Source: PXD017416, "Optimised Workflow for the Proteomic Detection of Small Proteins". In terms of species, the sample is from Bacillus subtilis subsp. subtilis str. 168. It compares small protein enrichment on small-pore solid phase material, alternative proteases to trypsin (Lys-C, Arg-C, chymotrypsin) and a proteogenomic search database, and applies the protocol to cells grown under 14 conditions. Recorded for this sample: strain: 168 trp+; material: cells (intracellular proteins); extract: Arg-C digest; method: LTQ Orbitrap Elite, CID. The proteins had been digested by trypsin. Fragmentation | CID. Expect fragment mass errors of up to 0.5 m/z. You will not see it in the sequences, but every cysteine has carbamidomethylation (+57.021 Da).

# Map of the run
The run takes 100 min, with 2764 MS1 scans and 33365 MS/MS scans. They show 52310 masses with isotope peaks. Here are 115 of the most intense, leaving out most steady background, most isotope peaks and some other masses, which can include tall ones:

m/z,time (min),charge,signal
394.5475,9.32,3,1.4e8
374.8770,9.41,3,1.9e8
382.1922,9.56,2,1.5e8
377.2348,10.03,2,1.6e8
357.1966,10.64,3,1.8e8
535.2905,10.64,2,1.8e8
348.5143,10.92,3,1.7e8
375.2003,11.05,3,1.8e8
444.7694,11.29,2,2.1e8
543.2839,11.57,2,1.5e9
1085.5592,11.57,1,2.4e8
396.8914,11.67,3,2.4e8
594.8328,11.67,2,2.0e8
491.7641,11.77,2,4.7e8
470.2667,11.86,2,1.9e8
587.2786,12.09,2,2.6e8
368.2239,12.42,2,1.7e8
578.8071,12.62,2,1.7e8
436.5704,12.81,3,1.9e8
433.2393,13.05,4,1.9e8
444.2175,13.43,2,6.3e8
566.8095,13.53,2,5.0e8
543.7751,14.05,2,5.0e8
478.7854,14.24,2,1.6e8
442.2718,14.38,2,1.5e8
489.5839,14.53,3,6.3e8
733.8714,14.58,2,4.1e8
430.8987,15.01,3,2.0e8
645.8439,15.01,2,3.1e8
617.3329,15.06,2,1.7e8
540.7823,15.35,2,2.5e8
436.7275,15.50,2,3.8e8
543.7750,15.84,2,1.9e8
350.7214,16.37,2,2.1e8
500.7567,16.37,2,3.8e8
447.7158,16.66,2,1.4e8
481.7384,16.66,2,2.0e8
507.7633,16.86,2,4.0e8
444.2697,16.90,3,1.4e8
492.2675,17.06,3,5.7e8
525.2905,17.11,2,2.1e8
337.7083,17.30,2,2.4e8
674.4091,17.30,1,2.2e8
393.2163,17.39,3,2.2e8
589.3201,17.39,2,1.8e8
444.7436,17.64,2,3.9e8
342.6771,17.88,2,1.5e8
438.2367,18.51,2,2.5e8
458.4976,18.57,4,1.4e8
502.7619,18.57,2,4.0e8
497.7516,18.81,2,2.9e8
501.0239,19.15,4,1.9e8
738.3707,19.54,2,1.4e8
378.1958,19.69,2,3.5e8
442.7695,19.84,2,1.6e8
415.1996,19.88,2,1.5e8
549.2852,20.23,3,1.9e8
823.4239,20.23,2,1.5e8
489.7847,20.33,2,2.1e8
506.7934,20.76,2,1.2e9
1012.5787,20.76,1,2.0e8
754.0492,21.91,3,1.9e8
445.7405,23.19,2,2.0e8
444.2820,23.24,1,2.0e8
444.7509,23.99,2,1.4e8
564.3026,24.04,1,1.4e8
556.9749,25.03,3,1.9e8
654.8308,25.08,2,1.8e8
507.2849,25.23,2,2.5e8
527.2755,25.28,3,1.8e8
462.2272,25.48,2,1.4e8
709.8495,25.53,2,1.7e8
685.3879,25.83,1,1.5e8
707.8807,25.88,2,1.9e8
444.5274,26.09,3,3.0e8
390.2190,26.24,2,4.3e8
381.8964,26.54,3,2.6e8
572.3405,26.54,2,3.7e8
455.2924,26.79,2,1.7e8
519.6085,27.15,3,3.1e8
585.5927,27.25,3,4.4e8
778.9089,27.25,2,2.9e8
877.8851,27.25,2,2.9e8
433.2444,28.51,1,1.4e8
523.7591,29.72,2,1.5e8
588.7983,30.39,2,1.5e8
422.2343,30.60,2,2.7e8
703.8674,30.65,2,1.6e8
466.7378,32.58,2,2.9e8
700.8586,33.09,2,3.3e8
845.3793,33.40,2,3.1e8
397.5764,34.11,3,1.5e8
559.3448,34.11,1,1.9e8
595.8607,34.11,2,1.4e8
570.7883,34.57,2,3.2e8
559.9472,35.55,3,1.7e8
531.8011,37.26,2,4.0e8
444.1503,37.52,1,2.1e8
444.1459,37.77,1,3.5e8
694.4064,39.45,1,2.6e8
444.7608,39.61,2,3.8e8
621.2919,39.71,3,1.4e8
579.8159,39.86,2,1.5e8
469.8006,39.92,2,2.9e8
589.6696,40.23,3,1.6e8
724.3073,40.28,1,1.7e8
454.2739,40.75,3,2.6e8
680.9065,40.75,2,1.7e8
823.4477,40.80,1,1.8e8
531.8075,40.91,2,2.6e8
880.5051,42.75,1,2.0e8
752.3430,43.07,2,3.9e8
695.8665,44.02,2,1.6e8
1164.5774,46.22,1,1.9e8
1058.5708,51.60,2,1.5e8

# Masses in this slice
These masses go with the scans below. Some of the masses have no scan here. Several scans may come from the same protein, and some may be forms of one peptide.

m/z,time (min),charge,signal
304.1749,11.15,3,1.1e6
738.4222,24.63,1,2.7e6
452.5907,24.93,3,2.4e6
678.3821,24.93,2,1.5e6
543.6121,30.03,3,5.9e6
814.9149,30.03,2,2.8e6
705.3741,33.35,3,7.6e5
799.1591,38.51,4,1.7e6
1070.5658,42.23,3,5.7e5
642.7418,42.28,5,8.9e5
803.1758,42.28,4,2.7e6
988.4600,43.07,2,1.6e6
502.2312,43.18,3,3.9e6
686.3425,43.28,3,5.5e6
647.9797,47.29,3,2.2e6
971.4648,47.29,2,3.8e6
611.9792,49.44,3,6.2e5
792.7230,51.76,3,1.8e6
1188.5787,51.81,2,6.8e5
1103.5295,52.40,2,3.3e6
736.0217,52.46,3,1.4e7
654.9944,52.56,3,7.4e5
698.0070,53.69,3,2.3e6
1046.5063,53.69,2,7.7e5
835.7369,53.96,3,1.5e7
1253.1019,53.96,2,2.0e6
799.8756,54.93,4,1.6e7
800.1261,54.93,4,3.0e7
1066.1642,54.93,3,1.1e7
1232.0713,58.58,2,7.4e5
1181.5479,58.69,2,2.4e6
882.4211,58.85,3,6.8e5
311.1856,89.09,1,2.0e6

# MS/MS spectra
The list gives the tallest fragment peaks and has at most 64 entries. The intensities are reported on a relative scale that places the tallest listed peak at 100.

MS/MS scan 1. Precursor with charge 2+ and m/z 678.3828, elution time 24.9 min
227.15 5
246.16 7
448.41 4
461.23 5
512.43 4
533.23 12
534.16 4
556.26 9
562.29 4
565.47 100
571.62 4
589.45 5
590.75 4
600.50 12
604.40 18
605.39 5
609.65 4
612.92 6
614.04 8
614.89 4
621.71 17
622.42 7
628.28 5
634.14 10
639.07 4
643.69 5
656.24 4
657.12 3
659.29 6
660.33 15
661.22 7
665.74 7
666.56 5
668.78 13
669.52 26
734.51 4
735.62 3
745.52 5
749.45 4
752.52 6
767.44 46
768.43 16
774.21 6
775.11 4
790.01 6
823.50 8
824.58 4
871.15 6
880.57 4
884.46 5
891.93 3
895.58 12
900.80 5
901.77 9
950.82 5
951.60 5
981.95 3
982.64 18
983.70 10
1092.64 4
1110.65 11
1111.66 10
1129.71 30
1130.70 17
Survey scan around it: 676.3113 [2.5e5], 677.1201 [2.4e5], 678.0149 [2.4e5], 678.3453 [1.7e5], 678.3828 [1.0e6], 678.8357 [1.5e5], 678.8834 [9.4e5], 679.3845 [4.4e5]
Candidate: IIFSKYAGTEVK (prob. 99%)
Protein: Co-chaperonin GroES (groES, P28599)
What each peak is: 227.15 (b2+), 246.16 (y2+), 448.41 (y8++), 461.23 (b4+), 533.23 (y5+), 534.16 (y5+ iso1), 565.47 (y10++), 589.45 (b5+), 604.40 (y6+), 605.39 (y6+ iso1), 669.52 (prec-H2O++), 734.51 (b6-H2O+), 749.45 (y7-H2O+), 752.52 (b6+), 767.44 (y7+), 768.43 (y7+ iso1), 823.50 (b7+), 824.58 (b7+ iso1), 880.57 (b8+), 895.58 (y8+), 982.64 (y9+), 983.70 (y9+ iso1), 1092.64 (b10-H2O+), 1110.65 (b10+), 1129.71 (y10+), 1130.70 (y10+ iso1)

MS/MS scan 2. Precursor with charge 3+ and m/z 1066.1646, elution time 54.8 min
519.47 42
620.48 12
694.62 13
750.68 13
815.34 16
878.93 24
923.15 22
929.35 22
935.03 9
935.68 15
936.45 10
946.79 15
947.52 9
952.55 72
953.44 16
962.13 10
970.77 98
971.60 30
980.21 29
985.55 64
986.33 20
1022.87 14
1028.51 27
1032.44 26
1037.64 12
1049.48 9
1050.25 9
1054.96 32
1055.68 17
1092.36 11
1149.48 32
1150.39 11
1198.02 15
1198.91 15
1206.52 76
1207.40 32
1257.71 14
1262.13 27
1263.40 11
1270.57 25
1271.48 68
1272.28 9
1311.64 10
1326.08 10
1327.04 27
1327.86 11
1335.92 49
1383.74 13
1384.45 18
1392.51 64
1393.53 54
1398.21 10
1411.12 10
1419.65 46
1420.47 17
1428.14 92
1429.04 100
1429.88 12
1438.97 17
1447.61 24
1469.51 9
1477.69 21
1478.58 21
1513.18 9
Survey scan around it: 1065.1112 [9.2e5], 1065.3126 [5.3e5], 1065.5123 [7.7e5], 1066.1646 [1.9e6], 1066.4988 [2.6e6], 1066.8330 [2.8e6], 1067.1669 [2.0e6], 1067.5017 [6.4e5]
Candidate: NEVANEENNQDALQKLFSDIATRYEER (prob. 99%)
Protein: Large ribosomal subunit protein bL17 (rplQ, P20277)
What each peak is: 519.47 (y8++), 750.68 (y12++), 878.93 (y14++), 935.03 (y15++), 952.55 (y24+++), 970.77 (y16++), 985.55 (y25+++), 1028.51 (y17++ or y26+++), 1037.64 (y8+), 1092.36 (y18++), 1149.48 (y19++), 1206.52 (y20++), 1270.57 (y21++), 1392.51 (y23++), 1428.14 (y24++), 1447.61 (b25++), 1477.69 (y25++)

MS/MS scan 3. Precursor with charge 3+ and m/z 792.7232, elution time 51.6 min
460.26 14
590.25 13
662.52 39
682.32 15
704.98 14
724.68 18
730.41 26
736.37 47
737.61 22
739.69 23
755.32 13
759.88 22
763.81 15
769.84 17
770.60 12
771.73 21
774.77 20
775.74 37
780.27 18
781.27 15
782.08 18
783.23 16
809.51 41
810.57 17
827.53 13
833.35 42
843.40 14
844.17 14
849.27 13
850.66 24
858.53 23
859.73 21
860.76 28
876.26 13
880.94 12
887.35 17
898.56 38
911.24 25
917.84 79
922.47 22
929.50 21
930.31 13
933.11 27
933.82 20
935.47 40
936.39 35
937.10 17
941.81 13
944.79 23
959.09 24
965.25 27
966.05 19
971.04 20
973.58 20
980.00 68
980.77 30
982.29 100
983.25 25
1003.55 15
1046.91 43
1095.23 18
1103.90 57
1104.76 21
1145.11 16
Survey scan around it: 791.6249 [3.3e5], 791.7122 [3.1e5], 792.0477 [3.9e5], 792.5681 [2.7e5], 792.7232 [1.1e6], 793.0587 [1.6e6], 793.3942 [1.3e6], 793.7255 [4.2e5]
Compared with scan 2, this peptide measures about 820.32 Da lighter. Shifted by that mass, divided by the ion's charge: scan 2's y19++ to 739.69 (y13++ here), y21++ to 860.76 (y15++ here), y23++ to 982.29 (y17++ here).
Candidate: VANEENNQDALQKLFSDIATR (prob. 99%)
Protein: Large ribosomal subunit protein bL17 (rplQ, P20277)
What each peak is: 460.26 (y4+), 662.52 (y6+), 736.37 (y19+++), 739.69 (y13++), 809.51 (y7+), 810.57 (y7+ iso1), 860.76 (y15++), 917.84 (y16++), 922.47 (y8+), 959.09 (b17++), 982.29 (y17++), 1046.91 (y18++), 1103.90 (y19++)

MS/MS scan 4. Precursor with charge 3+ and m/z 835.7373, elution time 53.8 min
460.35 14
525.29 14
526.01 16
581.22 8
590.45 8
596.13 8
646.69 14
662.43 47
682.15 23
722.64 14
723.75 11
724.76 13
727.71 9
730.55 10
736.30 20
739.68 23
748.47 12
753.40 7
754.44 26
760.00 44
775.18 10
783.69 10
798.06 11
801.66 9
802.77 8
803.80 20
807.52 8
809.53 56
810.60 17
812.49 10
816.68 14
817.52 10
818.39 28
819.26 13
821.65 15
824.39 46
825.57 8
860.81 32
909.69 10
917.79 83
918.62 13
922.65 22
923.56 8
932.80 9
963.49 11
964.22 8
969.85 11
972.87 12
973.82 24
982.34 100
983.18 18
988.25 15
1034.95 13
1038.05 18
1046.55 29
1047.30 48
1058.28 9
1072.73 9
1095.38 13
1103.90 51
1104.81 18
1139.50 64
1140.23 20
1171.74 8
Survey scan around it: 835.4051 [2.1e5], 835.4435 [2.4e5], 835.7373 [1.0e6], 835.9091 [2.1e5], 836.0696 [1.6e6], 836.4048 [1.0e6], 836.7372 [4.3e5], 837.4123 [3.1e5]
Against scan 3, the neutral mass is about 129.04 Da heavier. Recurring here: scan 3's y6+, y7+, y13++, y15++, y16++, y17++, y18++ and y19++.
Candidate: EVANEENNQDALQKLFSDIATR (prob. 99%)
Protein: Large ribosomal subunit protein bL17 (rplQ, P20277)
What each peak is: 460.35 (y4+), 525.29 (b5-H2O+), 646.69 (y11++), 662.43 (y6+), 682.15 (y12++), 739.68 (y13++), 760.00 (y20+++), 803.80 (y14++), 809.53 (y7+), 810.60 (y7+ iso1), 860.81 (y15++), 917.79 (y16++), 922.65 (y8+ or b16++), 982.34 (y17++), 1046.55 (y18++), 1103.90 (y19++), 1139.50 (y20++)

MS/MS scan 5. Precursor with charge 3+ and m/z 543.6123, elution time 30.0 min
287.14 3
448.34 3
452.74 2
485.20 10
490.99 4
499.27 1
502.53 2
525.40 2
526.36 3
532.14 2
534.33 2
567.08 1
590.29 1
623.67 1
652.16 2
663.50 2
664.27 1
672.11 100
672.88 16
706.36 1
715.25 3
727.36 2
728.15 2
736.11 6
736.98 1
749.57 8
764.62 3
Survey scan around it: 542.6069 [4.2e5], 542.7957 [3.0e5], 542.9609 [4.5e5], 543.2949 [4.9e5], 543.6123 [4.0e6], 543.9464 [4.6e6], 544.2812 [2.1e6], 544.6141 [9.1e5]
Candidate: TGQPLEVIERDTDR (prob. 99%)
Protein: ATP-dependent Clp protease proteolytic subunit (clpP, P80244)
What each peak is: 287.14 (b3+), 452.74 (y7++), 485.20 (y12-H2O+++), 502.53 (y8++), 672.11 (y11++), 728.15 (b13++), 736.11 (y12++), 764.62 (y13++)

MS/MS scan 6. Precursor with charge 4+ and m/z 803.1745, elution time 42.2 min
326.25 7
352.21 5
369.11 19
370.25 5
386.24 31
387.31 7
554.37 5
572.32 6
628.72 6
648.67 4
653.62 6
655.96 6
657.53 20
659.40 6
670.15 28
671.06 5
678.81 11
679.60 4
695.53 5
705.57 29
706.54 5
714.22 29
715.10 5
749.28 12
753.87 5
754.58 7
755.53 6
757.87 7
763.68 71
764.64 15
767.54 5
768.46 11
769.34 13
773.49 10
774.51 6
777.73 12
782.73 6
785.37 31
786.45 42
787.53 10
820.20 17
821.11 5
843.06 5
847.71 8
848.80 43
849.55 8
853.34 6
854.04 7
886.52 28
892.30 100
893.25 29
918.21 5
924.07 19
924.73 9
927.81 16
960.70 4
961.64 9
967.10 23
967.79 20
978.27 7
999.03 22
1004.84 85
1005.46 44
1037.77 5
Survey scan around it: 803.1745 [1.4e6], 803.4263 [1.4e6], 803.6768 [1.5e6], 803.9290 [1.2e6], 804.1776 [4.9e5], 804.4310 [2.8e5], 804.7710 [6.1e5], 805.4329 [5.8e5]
Candidate: VVIELVESEEKTASGIVLPDSAKEKPQEGK (prob. 99%)
Protein: Co-chaperonin GroES (groES, P28599)
What each peak is: 554.37 (b5+), 653.62 (b6+), 657.53 (y12++), 678.81 (b12++), 714.22 (y13++ or b13++), 763.68 (y14++), 786.45 (b15++), 820.20 (y15++), 843.06 (b16++), 848.80 (y16++), 886.52 (y25+++), 892.30 (y17++ or b17++), 924.07 (y26+++), 927.81 (y18++), 967.10 (y27+++), 978.27 (y19++), 1004.84 (y28+++)

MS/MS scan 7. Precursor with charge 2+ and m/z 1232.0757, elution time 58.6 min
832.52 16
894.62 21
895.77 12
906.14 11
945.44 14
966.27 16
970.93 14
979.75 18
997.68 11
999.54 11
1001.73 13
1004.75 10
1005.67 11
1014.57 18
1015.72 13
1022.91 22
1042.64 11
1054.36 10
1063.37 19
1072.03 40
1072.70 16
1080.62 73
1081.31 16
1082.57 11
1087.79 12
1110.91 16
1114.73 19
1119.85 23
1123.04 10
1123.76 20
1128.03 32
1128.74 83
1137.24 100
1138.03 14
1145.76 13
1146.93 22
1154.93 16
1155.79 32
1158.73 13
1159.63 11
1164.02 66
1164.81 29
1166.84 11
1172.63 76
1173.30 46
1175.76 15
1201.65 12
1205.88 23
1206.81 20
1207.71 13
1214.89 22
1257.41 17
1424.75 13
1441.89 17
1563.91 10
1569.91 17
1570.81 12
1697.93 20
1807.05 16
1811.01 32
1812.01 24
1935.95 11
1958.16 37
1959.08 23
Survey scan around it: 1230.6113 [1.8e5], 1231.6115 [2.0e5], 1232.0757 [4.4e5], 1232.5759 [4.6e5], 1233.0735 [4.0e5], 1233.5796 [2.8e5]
Candidate: NEVANEENNQDALQKLFSDIAT (prob. 99%)
Protein: Large ribosomal subunit protein bL17 (rplQ, P20277)
What each peak is: 894.62 (y8+), 895.77 (y8+ iso1), 979.75 (b17++), 1005.67 (y9-NH3+), 1014.57 (b9+), 1015.72 (b9+ iso1), 1080.62 (b19++), 1110.91 (y20++), 1137.24 (b20++), 1172.63 (b21++), 1206.81 (y11+), 1207.71 (y11+ iso1), 1424.75 (b13-NH3+), 1441.89 (b13+), 1563.91 (y14+), 1569.91 (b14+), 1570.81 (b14+ iso1), 1697.93 (b15+), 1807.05 (y16+), 1811.01 (b16+), 1812.01 (b16+ iso1), 1935.95 (y17+), 1958.16 (b17+), 1959.08 (b17+ iso1)

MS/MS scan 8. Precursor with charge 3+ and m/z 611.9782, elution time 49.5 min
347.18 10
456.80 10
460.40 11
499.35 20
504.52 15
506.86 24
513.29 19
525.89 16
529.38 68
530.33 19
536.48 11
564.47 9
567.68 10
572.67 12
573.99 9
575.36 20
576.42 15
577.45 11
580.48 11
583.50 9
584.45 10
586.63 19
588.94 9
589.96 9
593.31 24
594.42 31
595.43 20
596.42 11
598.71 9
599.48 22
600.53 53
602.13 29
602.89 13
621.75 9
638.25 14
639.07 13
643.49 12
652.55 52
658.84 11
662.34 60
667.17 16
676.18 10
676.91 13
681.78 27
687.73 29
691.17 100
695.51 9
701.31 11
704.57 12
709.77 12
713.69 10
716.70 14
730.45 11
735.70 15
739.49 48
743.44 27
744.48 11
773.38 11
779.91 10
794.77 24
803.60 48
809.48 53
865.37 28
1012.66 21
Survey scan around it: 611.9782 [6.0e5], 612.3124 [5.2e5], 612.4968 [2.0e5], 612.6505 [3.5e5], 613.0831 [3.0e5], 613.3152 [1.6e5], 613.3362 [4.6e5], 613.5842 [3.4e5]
Relative to scan 3, this peptide measures about 542.24 Da lighter. The peaks in common include that scan's y4+, y6+, y7+ and y13++. Moved by the same mass, divided by the ion's charge: scan 3's y15++ to 589.96 (y10++ here).
Candidate: NNQDALQKLFSDIATR (prob. 99%)
Protein: Large ribosomal subunit protein bL17 (rplQ, P20277)
What each peak is: 347.18 (y3+), 456.80 (b8++), 460.40 (y4+), 513.29 (b9++), 525.89 (y9++), 575.36 (y5+), 589.96 (y10++), 662.34 (y6+), 739.49 (y13++), 779.91 (b14++), 803.60 (y14++), 809.48 (y7+)

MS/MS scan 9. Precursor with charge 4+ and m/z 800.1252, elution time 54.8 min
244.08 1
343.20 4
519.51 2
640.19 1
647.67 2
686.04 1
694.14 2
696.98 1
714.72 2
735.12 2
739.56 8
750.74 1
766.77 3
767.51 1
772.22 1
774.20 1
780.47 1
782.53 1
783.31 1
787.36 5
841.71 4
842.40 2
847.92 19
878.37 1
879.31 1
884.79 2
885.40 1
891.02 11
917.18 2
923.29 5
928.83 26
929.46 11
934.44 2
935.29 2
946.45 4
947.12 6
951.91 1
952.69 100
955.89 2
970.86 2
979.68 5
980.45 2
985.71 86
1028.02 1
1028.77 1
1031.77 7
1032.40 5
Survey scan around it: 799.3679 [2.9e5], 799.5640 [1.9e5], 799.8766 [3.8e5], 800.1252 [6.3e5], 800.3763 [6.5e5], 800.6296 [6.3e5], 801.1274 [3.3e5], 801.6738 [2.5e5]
Candidate: NEVAN[Deamidated]EENNQDALQKLFSDIATRYEER (prob. 30%) or NEVANEENNQDALQKLFSDIATRYEER at M+1 (prob. 15%) or NEVANEEN[Deamidated]NQDALQKLFSDIATRYEER (prob. 15%) or NEVANEENNQ[Deamidated]DALQKLFSDIATRYEER (prob. 10%)
Protein: Large ribosomal subunit protein bL17 (rplQ, P20277), if the peptide is right
What each peak is, taking the likeliest candidate: 343.20 (b3+), 519.51 (y8++), 787.36 (b7+), 928.83 (y23+++), 952.69 (y24+++), 985.71 (y25+++)

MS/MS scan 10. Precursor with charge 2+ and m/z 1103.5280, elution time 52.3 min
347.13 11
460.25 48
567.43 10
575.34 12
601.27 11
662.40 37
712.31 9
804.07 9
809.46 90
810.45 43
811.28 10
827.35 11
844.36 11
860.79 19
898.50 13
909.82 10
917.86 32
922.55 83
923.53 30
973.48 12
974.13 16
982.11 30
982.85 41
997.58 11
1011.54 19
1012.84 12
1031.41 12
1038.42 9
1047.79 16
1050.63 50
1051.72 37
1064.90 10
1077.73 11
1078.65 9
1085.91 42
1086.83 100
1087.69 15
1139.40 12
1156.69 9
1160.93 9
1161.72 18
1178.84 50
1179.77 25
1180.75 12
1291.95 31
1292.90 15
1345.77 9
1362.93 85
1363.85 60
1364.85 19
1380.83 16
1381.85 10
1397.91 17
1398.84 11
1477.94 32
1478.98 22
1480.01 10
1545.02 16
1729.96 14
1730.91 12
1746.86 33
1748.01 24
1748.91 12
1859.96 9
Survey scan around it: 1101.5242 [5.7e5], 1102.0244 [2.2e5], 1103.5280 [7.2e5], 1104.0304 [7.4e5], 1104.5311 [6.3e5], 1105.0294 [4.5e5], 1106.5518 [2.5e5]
Compared with scan 3, this peptide measures about 170.11 Da lighter. Recurring here: that scan's y4+, y6+, y7+, y8+, y15++, y16++ and y17++.
Candidate: NEENNQDALQKLFSDIATR (prob. 99%)
Protein: Large ribosomal subunit protein bL17 (rplQ, P20277)
What each peak is: 347.13 (y3+), 460.25 (y4+), 575.34 (y5+), 601.27 (b5+), 662.40 (y6+), 712.31 (b6-NH3+), 809.46 (y7+), 810.45 (y7+ iso1), 827.35 (b7-NH3+), 844.36 (b7+), 860.79 (y15++), 898.50 (b8-NH3+), 917.86 (y16++), 922.55 (y8+), 923.53 (y8+ iso1), 982.11 (y17++), 1011.54 (b9-NH3+), 1050.63 (y9+), 1051.72 (y9+ iso1), 1139.40 (b10-NH3+), 1156.69 (b10+), 1161.72 (y10-NH3+), 1178.84 (y10+), 1179.77 (y10+ iso1), 1291.95 (y11+), 1292.90 (y11+ iso1), 1345.77 (y12-NH3+), 1362.93 (y12+), 1363.85 (y12+ iso1), 1380.83 (b12-NH3+), 1381.85 (b12-NH3+ iso1), 1397.91 (b12+), 1398.84 (b12+ iso1), 1477.94 (y13+), 1478.98 (y13+ iso1), 1545.02 (b13+), 1729.96 (b15-NH3+), 1730.91 (b15-NH3+ iso1), 1746.86 (b15+), 1748.01 (b15+ iso1), 1859.96 (b16+)

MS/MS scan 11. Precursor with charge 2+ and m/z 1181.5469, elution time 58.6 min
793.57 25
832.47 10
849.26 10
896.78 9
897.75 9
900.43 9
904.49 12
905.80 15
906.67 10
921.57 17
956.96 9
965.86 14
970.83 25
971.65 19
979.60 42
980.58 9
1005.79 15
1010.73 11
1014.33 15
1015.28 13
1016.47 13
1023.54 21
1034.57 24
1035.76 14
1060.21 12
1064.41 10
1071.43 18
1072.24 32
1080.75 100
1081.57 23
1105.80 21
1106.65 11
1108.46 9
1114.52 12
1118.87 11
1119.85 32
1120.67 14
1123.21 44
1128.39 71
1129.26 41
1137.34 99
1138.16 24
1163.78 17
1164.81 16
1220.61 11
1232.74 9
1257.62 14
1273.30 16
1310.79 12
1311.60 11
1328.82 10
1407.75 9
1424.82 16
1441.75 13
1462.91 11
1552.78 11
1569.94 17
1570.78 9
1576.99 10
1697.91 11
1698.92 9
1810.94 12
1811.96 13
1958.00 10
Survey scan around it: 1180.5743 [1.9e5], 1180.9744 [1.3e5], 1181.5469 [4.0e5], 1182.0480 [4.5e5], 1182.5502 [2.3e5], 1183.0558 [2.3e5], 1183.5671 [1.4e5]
Against scan 7, this peptide measures about 101.06 Da lighter. The peaks in common include scan 7's b13+, b14+, b15+, b16+, b17+, b17++, b19++ and b20++. Moved by the same mass, divided by the ion's charge: that scan's y8+ to 793.57 (y7+ here), y11+ to 1105.80 (y10+ here), y14+ to 1462.91 (y13+ here), y20++ to 1060.21 (y19++ here).
Candidate: NEVANEENNQDALQKLFSDIA (prob. 99%)
Protein: Large ribosomal subunit protein bL17 (rplQ, P20277)
What each peak is: 793.57 (y7+), 900.43 (b8+), 904.49 (y8-NH3+), 921.57 (y8+), 979.60 (b17++), 1010.73 (y18++), 1014.33 (b9+), 1034.57 (y9+), 1035.76 (y9+ iso1), 1060.21 (y19++), 1080.75 (b19++), 1105.80 (y10+), 1106.65 (y10+ iso1), 1137.34 (b20++), 1220.61 (y11+), 1257.62 (b11+), 1441.75 (b13+), 1462.91 (y13+), 1552.78 (b14-NH3+), 1569.94 (b14+), 1570.78 (b14+ iso1), 1576.99 (y14+), 1697.91 (b15+), 1698.92 (b15+ iso1), 1810.94 (b16+), 1811.96 (b16+ iso1), 1958.00 (b17+)

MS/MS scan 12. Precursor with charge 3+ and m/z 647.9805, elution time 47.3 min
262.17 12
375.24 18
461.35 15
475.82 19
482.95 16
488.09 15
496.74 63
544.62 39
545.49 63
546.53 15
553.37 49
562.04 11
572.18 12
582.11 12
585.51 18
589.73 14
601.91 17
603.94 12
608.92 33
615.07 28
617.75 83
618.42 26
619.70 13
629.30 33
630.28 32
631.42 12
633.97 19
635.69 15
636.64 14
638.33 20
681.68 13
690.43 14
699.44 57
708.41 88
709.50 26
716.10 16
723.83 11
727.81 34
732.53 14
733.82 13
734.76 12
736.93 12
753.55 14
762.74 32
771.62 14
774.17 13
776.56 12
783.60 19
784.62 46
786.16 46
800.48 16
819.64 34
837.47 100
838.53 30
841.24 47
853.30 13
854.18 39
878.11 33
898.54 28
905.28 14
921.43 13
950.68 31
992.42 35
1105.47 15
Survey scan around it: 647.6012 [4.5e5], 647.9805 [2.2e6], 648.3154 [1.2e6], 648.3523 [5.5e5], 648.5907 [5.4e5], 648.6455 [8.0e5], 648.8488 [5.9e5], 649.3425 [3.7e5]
Candidate: DNFKSAEEALEYGLIDK (prob. 99%)
Protein: ATP-dependent Clp protease proteolytic subunit (clpP, P80244)
What each peak is: 262.17 (y2+), 375.24 (y3+), 461.35 (b8++), 475.82 (y8++), 496.74 (b9++), 545.49 (y5+), 546.53 (y5+ iso1), 553.37 (b10++), 608.92 (b11-H2O++), 617.75 (b11++), 690.43 (y6-H2O+ or b12-H2O++), 699.44 (b12++), 708.41 (y6+), 709.50 (y6+ iso1), 727.81 (b13++), 783.60 (y14++), 784.62 (b14++), 837.47 (y7+), 838.53 (y7+ iso1), 841.24 (b15++), 898.54 (b16++), 921.43 (b8+), 950.68 (y8+), 992.42 (b9+), 1105.47 (b10+)

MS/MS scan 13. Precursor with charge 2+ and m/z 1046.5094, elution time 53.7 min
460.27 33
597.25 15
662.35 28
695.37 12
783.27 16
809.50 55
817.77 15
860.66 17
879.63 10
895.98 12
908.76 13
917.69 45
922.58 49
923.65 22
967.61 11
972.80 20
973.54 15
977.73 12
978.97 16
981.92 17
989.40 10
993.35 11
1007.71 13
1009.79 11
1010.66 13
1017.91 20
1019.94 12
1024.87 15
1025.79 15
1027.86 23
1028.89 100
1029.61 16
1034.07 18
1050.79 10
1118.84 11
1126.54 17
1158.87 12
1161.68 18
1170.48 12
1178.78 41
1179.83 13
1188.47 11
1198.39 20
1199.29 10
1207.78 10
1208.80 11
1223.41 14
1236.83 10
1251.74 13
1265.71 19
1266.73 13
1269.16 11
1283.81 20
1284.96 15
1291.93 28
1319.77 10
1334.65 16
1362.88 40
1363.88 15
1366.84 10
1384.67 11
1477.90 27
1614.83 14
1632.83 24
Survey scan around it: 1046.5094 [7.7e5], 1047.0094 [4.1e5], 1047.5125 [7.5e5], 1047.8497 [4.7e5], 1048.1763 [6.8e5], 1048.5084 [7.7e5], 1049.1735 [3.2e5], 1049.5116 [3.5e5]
Against scan 10, this peptide measures about 114.04 Da lighter. Recurring here: scan 10's y8+, y9+, y10+, y11+, y12+, y13+, y15++ and y16++. Shifted by that mass: that scan's b12+ to 1283.81 (b11+ here), b15+ to 1632.83 (b14+ here).
Candidate: EENNQDALQKLFSDIATR (prob. 99%)
Protein: Large ribosomal subunit protein bL17 (rplQ, P20277)
What each peak is: 460.27 (y4+), 597.25 (b5-H2O+), 662.35 (y6+), 809.50 (y7+), 860.66 (y15++), 917.69 (y16++), 922.58 (y8+), 923.65 (y8+ iso1), 1050.79 (y9+), 1161.68 (y10-NH3+), 1170.48 (b10+), 1178.78 (y10+), 1179.83 (y10+ iso1), 1265.71 (b11-H2O+), 1266.73 (b11-H2O+ iso1), 1283.81 (b11+), 1284.96 (b11+ iso1), 1291.93 (y11+), 1362.88 (y12+), 1363.88 (y12+ iso1), 1477.90 (y13+), 1614.83 (b14-H2O+), 1632.83 (b14+)

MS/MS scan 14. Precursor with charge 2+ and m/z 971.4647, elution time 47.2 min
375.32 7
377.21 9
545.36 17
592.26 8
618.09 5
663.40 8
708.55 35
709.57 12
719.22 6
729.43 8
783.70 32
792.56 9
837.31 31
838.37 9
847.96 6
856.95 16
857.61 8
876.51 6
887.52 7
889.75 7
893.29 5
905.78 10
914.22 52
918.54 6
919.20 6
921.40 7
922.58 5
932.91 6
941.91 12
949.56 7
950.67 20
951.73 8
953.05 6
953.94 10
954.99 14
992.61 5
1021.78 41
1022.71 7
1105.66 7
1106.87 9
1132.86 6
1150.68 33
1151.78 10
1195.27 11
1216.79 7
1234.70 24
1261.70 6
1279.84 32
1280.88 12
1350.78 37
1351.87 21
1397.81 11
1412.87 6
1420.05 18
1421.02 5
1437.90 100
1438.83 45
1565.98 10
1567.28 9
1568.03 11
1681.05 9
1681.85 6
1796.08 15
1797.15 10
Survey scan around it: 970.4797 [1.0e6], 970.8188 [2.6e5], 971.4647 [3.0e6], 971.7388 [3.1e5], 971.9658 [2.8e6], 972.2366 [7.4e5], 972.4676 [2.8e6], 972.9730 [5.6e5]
The same neutral mass as scan 12, in a different charge state and at about the same time. The peaks in common include that scan's b10+, b11++, y3+, y5+, y6+, y7+, y8+ and y14++.
Candidate: DNFKSAEEALEYGLIDK (prob. 99%)
Protein: ATP-dependent Clp protease proteolytic subunit (clpP, P80244)
What each peak is: 375.32 (y3+), 377.21 (b3+), 545.36 (y5+), 592.26 (b5+), 618.09 (b11++), 663.40 (b6+), 708.55 (y6+), 709.57 (y6+ iso1), 783.70 (y14++), 792.56 (b7+), 837.31 (y7+), 838.37 (y7+ iso1), 856.95 (y15++), 914.22 (y16++), 921.40 (b8+), 922.58 (b8+ iso1), 950.67 (y8+), 951.73 (y8+ iso1), 992.61 (b9+), 1021.78 (y9+), 1022.71 (y9+ iso1), 1105.66 (b10+), 1132.86 (y10-H2O+), 1150.68 (y10+), 1151.78 (y10+ iso1), 1216.79 (b11-H2O+), 1234.70 (b11+), 1261.70 (y11-H2O+), 1279.84 (y11+), 1280.88 (y11+ iso1), 1350.78 (y12+), 1351.87 (y12+ iso1), 1397.81 (b12+), 1437.90 (y13+), 1438.83 (y13+ iso1), 1565.98 (y14+), 1568.03 (b14+), 1681.05 (b15+), 1796.08 (b16+), 1797.15 (b16+ iso1)

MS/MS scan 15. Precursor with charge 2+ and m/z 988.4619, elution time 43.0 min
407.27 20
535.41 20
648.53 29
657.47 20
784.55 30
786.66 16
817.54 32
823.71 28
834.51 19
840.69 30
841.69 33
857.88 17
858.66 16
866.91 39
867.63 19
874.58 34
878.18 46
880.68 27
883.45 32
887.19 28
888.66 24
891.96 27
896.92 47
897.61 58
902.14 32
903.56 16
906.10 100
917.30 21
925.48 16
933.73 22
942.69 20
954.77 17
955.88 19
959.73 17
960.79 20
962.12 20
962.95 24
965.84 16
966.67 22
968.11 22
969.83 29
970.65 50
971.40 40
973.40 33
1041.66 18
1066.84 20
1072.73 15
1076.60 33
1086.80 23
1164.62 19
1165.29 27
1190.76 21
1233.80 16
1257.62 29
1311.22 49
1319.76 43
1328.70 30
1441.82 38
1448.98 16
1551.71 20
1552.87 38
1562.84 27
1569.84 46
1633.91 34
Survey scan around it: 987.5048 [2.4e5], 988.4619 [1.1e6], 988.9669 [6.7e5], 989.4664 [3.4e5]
Relative to scan 11, this peptide measures about 386.17 Da lighter. Shared peaks include scan 11's b11+, b13+ and b14+. Shifted by that mass: scan 11's y7+ to 407.27 (y3+ here), y8+ to 535.41 (y4+ here), y9+ to 648.53 (y5+ here), y11+ to 834.51 (y7+ here), y13+ to 1076.60 (y9+ here).
Candidate: NEVANEENNQDALQKLF (prob. 99%)
Protein: Large ribosomal subunit protein bL17 (rplQ, P20277)
What each peak is: 407.27 (y3+), 535.41 (y4+), 648.53 (y5+), 657.47 (b6+), 817.54 (y14++ or y7-NH3+), 834.51 (y7+), 866.91 (y15++), 883.45 (b8-NH3+), 906.10 (b16++), 1076.60 (y9+), 1190.76 (y10+), 1257.62 (b11+), 1319.76 (y11+), 1328.70 (b12+), 1441.82 (b13+), 1551.71 (b14-H2O+), 1562.84 (y13+), 1569.84 (b14+), 1633.91 (y14+)

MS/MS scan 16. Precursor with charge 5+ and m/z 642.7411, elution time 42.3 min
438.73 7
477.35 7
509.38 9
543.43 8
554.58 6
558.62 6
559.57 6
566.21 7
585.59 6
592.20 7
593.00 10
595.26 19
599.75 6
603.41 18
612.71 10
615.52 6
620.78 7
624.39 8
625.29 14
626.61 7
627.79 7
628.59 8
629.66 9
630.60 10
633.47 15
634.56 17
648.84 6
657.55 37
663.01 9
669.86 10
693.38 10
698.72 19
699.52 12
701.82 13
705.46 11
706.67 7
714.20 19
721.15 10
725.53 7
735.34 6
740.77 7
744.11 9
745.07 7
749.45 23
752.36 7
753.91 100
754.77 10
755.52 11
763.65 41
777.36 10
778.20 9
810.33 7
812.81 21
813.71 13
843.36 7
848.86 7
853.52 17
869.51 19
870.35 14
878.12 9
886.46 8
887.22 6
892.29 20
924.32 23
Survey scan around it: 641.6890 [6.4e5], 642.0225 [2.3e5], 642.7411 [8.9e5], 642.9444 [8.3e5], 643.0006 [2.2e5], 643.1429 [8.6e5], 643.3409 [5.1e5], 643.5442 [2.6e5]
Candidate: VVIELVESEEKTASGIVLPDSAKEKPQEGK (prob. 90%)
Protein: Co-chaperonin GroES (groES, P28599)
What each peak is: 657.55 (y12++), 763.65 (y14++), 869.51 (b8+), 870.35 (b8+ iso1), 892.29 (y17++ or b17++)

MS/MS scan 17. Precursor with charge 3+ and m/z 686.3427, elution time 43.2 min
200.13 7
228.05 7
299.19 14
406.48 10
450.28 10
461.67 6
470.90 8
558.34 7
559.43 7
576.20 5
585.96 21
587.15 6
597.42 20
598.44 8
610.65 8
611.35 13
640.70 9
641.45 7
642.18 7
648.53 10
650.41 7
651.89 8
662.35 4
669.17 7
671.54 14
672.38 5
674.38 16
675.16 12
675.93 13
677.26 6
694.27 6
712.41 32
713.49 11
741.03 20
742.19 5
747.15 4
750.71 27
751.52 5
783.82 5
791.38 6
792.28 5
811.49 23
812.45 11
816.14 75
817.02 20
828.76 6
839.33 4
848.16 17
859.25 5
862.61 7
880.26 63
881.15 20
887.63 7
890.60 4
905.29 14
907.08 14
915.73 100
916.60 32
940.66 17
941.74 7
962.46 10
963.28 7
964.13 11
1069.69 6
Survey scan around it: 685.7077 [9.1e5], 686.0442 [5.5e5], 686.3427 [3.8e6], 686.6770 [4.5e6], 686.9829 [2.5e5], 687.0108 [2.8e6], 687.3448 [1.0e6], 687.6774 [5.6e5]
Candidate: NLAKMISETEEVDFFKR (prob. 99%)
Protein: Uncharacterized protein YmcA (ymcA, O31779)
What each peak is: 200.13 (a2+), 228.05 (b2+), 299.19 (b3+), 406.48 (y6++), 450.28 (y3+), 470.90 (y7++), 558.34 (b5+), 559.43 (b10++), 585.96 (y9++), 597.42 (y4+), 598.44 (y4+ iso1), 648.53 (y16+++), 650.41 (y10++), 671.54 (b6+), 672.38 (b6+ iso1), 712.41 (y5+), 713.49 (y5+ iso1), 750.71 (y12++), 811.49 (y6+), 812.45 (y6+ iso1), 816.14 (y13++), 880.26 (y14++), 887.63 (b8+), 915.73 (y15++), 940.66 (y7+), 941.74 (y7+ iso1), 1069.69 (y8+)

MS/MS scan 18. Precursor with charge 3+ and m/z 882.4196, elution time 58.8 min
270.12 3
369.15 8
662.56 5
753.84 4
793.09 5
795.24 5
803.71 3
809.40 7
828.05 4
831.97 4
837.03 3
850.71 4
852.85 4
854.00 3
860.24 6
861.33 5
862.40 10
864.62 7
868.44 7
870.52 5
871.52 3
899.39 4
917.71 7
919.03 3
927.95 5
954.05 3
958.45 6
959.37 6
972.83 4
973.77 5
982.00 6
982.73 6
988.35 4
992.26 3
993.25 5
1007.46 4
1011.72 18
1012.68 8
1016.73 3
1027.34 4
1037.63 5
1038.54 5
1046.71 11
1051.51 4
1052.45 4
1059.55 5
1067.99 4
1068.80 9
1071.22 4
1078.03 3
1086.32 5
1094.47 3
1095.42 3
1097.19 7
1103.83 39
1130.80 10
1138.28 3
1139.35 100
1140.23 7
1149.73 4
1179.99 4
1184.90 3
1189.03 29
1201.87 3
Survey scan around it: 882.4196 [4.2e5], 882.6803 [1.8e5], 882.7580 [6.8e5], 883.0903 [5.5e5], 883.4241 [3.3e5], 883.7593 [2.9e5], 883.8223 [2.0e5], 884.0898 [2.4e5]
Against scan 4, the neutral mass is about 140.05 Da heavier. Recurring here: that scan's y7+, y16++, y17++, y18++, y19++ and y20++.
Candidate: [Delta:H(2)C(2)]-NEVANEENNQDALQKLFSDIATR (prob. 80%)
Protein: Large ribosomal subunit protein bL17 (rplQ, P20277), if the peptide is right
What each peak is: 270.12 (b2+), 369.15 (b3+), 809.40 (y7+), 862.40 (b15++), 917.71 (y16++), 919.03 (b16++), 982.00 (y17++), 1046.71 (y18++), 1103.83 (y19++), 1139.35 (y20++), 1189.03 (y21++)

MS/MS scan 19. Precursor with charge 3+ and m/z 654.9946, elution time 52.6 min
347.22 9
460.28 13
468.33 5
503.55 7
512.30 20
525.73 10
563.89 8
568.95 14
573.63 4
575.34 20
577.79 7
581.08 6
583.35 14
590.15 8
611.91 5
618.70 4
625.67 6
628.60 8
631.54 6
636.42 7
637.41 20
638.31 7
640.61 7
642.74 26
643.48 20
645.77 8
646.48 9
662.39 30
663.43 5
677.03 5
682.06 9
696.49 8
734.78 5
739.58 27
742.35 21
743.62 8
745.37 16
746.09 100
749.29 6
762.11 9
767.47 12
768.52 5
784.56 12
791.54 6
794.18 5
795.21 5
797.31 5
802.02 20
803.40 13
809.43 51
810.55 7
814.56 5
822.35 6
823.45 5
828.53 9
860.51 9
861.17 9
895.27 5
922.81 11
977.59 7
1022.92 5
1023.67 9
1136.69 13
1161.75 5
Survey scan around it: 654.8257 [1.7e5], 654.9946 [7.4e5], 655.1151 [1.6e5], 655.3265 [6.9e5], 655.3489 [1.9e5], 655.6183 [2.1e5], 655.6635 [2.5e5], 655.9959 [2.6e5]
Compared with scan 13, the neutral mass is about 129.04 Da lighter. The peaks in common include that scan's y4+, y6+, y7+ and y15++.
Candidate: ENNQDALQKLFSDIATR (prob. 99%)
Protein: Large ribosomal subunit protein bL17 (rplQ, P20277)
What each peak is: 347.22 (y3+), 460.28 (y4+), 512.30 (b9-H2O++), 525.73 (y9++), 568.95 (b10-H2O++), 575.34 (y5+), 577.79 (b10++), 590.15 (y10++), 637.41 (y11-H2O++), 646.48 (y11++), 662.39 (y6+), 663.43 (y6+ iso1), 682.06 (y12++), 739.58 (y13++), 803.40 (y14++), 809.43 (y7+), 810.55 (y7+ iso1), 860.51 (y15++)

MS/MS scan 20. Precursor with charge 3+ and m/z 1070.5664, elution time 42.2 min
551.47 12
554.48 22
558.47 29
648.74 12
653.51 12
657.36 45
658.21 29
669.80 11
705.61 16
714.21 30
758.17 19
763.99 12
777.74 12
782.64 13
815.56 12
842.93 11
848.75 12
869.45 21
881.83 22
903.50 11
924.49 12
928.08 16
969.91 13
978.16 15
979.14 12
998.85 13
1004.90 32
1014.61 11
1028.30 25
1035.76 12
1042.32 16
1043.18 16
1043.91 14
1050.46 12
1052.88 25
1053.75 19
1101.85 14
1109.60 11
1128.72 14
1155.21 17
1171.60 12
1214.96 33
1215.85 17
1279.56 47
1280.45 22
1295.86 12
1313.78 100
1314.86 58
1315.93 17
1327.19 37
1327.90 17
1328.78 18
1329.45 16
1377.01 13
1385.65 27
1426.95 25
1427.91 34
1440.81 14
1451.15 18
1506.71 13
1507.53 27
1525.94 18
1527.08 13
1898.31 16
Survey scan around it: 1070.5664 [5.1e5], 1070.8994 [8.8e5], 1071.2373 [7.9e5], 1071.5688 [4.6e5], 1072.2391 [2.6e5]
The same neutral mass as scan 6, at another charge and at about the same time. The peaks in common include scan 6's b5+, b6+, y12++, y16++, y19++ and y28+++.
Candidate: VVIELVESEEKTASGIVLPDSAKEKPQEGK (prob. 99%)
Protein: Co-chaperonin GroES (groES, P28599)
What each peak is: 551.47 (y10++), 554.48 (b5+), 558.47 (y5+), 653.51 (b6+), 657.36 (y12++), 714.21 (y13++), 758.17 (b14++), 777.74 (b15-H2O++), 782.64 (b7+), 815.56 (y7+), 848.75 (y16++), 978.16 (y19++), 1004.90 (y28+++), 1014.61 (y9+), 1042.32 (y20++), 1101.85 (y10+), 1109.60 (b10-H2O+), 1171.60 (y22++), 1214.96 (y23++), 1279.56 (y24++), 1295.86 (y12-H2O+), 1313.78 (y12+), 1314.86 (y12+ iso1), 1327.19 (b25++), 1328.78 (y25++), 1385.65 (y26++), 1426.95 (y13+), 1427.91 (b13+), 1440.81 (y27-H2O++), 1506.71 (y28++), 1525.94 (y14+), 1527.08 (y14+ iso1)

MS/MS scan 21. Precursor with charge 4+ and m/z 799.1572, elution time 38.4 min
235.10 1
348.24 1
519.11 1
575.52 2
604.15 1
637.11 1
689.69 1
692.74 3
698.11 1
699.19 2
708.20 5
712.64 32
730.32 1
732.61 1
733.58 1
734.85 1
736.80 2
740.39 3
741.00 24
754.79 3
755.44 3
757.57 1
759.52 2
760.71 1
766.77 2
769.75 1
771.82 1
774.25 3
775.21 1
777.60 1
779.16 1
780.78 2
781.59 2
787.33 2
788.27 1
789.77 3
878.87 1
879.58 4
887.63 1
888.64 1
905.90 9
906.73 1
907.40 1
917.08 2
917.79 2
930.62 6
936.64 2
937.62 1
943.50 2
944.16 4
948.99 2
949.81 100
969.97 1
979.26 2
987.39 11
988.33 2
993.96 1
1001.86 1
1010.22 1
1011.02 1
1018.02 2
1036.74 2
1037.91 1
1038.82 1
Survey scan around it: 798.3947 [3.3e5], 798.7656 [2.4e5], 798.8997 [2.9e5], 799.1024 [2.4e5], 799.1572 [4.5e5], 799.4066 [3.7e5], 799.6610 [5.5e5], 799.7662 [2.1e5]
Candidate: YALPNSEVMIHQPLGGAQGQATEIEIAAKR at M+1 (prob. 30%) or YALPNSEVMIHQPLGGAQ[Deamidated]GQATEIEIAAKR (prob. 15%) or YALPNSEVMIHQPLGGAQGQ[Deamidated]ATEIEIAAKR (prob. 15%) or YALPNSEVMIHQ[Deamidated]PLGGAQGQATEIEIAAKR (prob. 15%)
Protein: ATP-dependent Clp protease proteolytic subunit (clpP, P80244), if the peptide is right
What each peak is, taking the likeliest candidate: 708.20 (y13++), 741.00 (b13++), 905.90 (y18++), 987.39 (b9-H2O+), 988.33 (b9-H2O+ iso1)

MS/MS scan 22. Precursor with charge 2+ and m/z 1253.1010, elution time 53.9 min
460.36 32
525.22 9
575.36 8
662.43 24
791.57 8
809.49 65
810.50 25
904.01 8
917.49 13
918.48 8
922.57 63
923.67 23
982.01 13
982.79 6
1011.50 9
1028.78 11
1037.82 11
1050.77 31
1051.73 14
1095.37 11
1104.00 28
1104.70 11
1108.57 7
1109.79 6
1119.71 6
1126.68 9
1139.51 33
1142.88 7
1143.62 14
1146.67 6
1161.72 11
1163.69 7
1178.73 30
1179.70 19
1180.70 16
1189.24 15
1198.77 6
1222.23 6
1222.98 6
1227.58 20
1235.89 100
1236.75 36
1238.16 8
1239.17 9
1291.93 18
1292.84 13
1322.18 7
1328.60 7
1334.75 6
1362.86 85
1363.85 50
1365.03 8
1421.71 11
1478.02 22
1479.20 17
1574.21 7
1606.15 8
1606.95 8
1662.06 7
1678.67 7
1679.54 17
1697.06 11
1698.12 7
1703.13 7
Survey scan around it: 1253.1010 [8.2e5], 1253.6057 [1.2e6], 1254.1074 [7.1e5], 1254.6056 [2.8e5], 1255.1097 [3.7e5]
Same neutral mass as scan 4, in a different charge state and at about the same time. Shared peaks include scan 4's y4+, y6+, y7+, y16++, y17++ and y20++.
Candidate: EVANEENNQDALQKLFSDIATR (prob. 99%)
Protein: Large ribosomal subunit protein bL17 (rplQ, P20277)
What each peak is: 460.36 (y4+), 525.22 (b5-H2O+), 575.36 (y5+), 662.43 (y6+), 791.57 (y7-H2O+), 809.49 (y7+), 810.50 (y7+ iso1), 917.49 (y16++), 922.57 (y8+), 923.67 (y8+ iso1), 982.01 (y17++), 1011.50 (b9-NH3+), 1037.82 (y18-H2O++), 1050.77 (y9+), 1051.73 (y9+ iso1), 1139.51 (y20++), 1143.62 (b10+), 1161.72 (y10-NH3+), 1178.73 (y10+), 1179.70 (y10+ iso1), 1291.93 (y11+), 1292.84 (y11+ iso1), 1362.86 (y12+), 1363.85 (y12+ iso1), 1478.02 (y13+), 1479.20 (y13+ iso1)

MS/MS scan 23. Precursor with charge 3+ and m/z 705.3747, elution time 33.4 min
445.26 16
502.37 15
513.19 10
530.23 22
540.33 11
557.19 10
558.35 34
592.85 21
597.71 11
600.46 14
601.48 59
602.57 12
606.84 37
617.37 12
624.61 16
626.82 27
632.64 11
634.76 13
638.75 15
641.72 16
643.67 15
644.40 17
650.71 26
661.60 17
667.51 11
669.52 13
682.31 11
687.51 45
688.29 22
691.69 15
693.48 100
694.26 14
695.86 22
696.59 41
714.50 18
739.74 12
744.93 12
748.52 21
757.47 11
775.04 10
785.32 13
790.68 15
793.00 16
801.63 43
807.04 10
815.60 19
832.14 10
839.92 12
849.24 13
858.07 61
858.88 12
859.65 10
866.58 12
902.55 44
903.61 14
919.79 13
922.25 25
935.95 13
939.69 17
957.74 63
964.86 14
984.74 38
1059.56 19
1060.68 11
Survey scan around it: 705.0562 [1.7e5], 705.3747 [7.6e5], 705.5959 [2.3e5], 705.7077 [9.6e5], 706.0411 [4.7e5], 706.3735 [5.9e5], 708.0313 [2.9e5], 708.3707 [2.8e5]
Candidate: AEAQINENDKVSTIVNQIK (prob. 99%)
Protein: Uncharacterized protein YmcA (ymcA, O31779)
What each peak is: 502.37 (y4+), 513.19 (b5+), 601.48 (y5+), 602.57 (y5+ iso1), 606.84 (b11++), 696.59 (y6-H2O+), 714.50 (y6+), 757.47 (b14++), 801.63 (y14++), 807.04 (b15++), 815.60 (y7+), 858.07 (y15++), 902.55 (y8+), 903.61 (y8+ iso1), 922.25 (y16++), 957.74 (y17++), 984.74 (b18++)

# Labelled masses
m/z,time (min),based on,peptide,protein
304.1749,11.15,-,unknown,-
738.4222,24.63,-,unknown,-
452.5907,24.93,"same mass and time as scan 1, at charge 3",IIFSKYAGTEVK,groES
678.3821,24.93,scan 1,IIFSKYAGTEVK,groES
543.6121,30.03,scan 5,TGQPLEVIERDTDR,clpP
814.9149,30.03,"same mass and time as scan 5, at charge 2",TGQPLEVIERDTDR,clpP
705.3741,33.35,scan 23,AEAQINENDKVSTIVNQIK,ymcA
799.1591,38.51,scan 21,YALPNSEVMIHQPLGGAQGQATEIEIAAKR at M+1 (only a guess),"clpP, if the peptide is right"
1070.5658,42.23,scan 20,VVIELVESEEKTASGIVLPDSAKEKPQEGK,groES
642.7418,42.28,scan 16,VVIELVESEEKTASGIVLPDSAKEKPQEGK,groES
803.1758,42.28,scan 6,VVIELVESEEKTASGIVLPDSAKEKPQEGK,groES
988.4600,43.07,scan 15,NEVANEENNQDALQKLF,rplQ
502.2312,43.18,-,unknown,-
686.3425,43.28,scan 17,NLAKMISETEEVDFFKR,ymcA
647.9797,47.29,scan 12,DNFKSAEEALEYGLIDK,clpP
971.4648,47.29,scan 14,DNFKSAEEALEYGLIDK,clpP
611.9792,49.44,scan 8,NNQDALQKLFSDIATR,rplQ
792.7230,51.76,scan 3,VANEENNQDALQKLFSDIATR,rplQ
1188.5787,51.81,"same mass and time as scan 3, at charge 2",VANEENNQDALQKLFSDIATR,rplQ
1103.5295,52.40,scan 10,NEENNQDALQKLFSDIATR,rplQ
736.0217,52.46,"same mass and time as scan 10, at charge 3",NEENNQDALQKLFSDIATR,rplQ
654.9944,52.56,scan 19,ENNQDALQKLFSDIATR,rplQ
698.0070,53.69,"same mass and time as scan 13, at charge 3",EENNQDALQKLFSDIATR,rplQ
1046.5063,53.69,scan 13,EENNQDALQKLFSDIATR,rplQ
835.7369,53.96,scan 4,EVANEENNQDALQKLFSDIATR,rplQ
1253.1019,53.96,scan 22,EVANEENNQDALQKLFSDIATR,rplQ
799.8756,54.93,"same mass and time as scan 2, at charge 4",NEVANEENNQDALQKLFSDIATRYEER,rplQ
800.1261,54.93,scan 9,NEVAN[Deamidated]EENNQDALQKLFSDIATRYEER (only a guess),"rplQ, if the peptide is right"
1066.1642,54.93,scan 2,NEVANEENNQDALQKLFSDIATRYEER,rplQ
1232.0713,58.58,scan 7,NEVANEENNQDALQKLFSDIAT,rplQ
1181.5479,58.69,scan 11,NEVANEENNQDALQKLFSDIA,rplQ
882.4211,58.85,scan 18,[Delta:H(2)C(2)]-NEVANEENNQDALQKLFSDIATR (uncertain),"rplQ, if the peptide is right"
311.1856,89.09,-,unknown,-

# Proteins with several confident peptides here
- Scans 1, 6, 16 and 20: 2 peptides of Co-chaperonin GroES (groES, P28599). These scans cover residues 9-38 and 64-75 of its 94 residues.
- Scans 2, 3, 4, 7, 8, 10, 11, 13, 15, 19 and 22: 10 peptides of Large ribosomal subunit protein bL17 (rplQ, P20277). These scans cover residues 68-94 of its 120 residues. Scans 9 and 18 may belong here too.
- Scans 5, 12 and 14: 2 peptides of ATP-dependent Clp protease proteolytic subunit (clpP, P80244). These scans cover residues 158-188 of its 197 residues. Scan 21 may belong here too.
- Scans 17 and 23: 2 peptides of Uncharacterized protein YmcA (ymcA, O31779). These scans cover residues 15-50 of its 143 residues.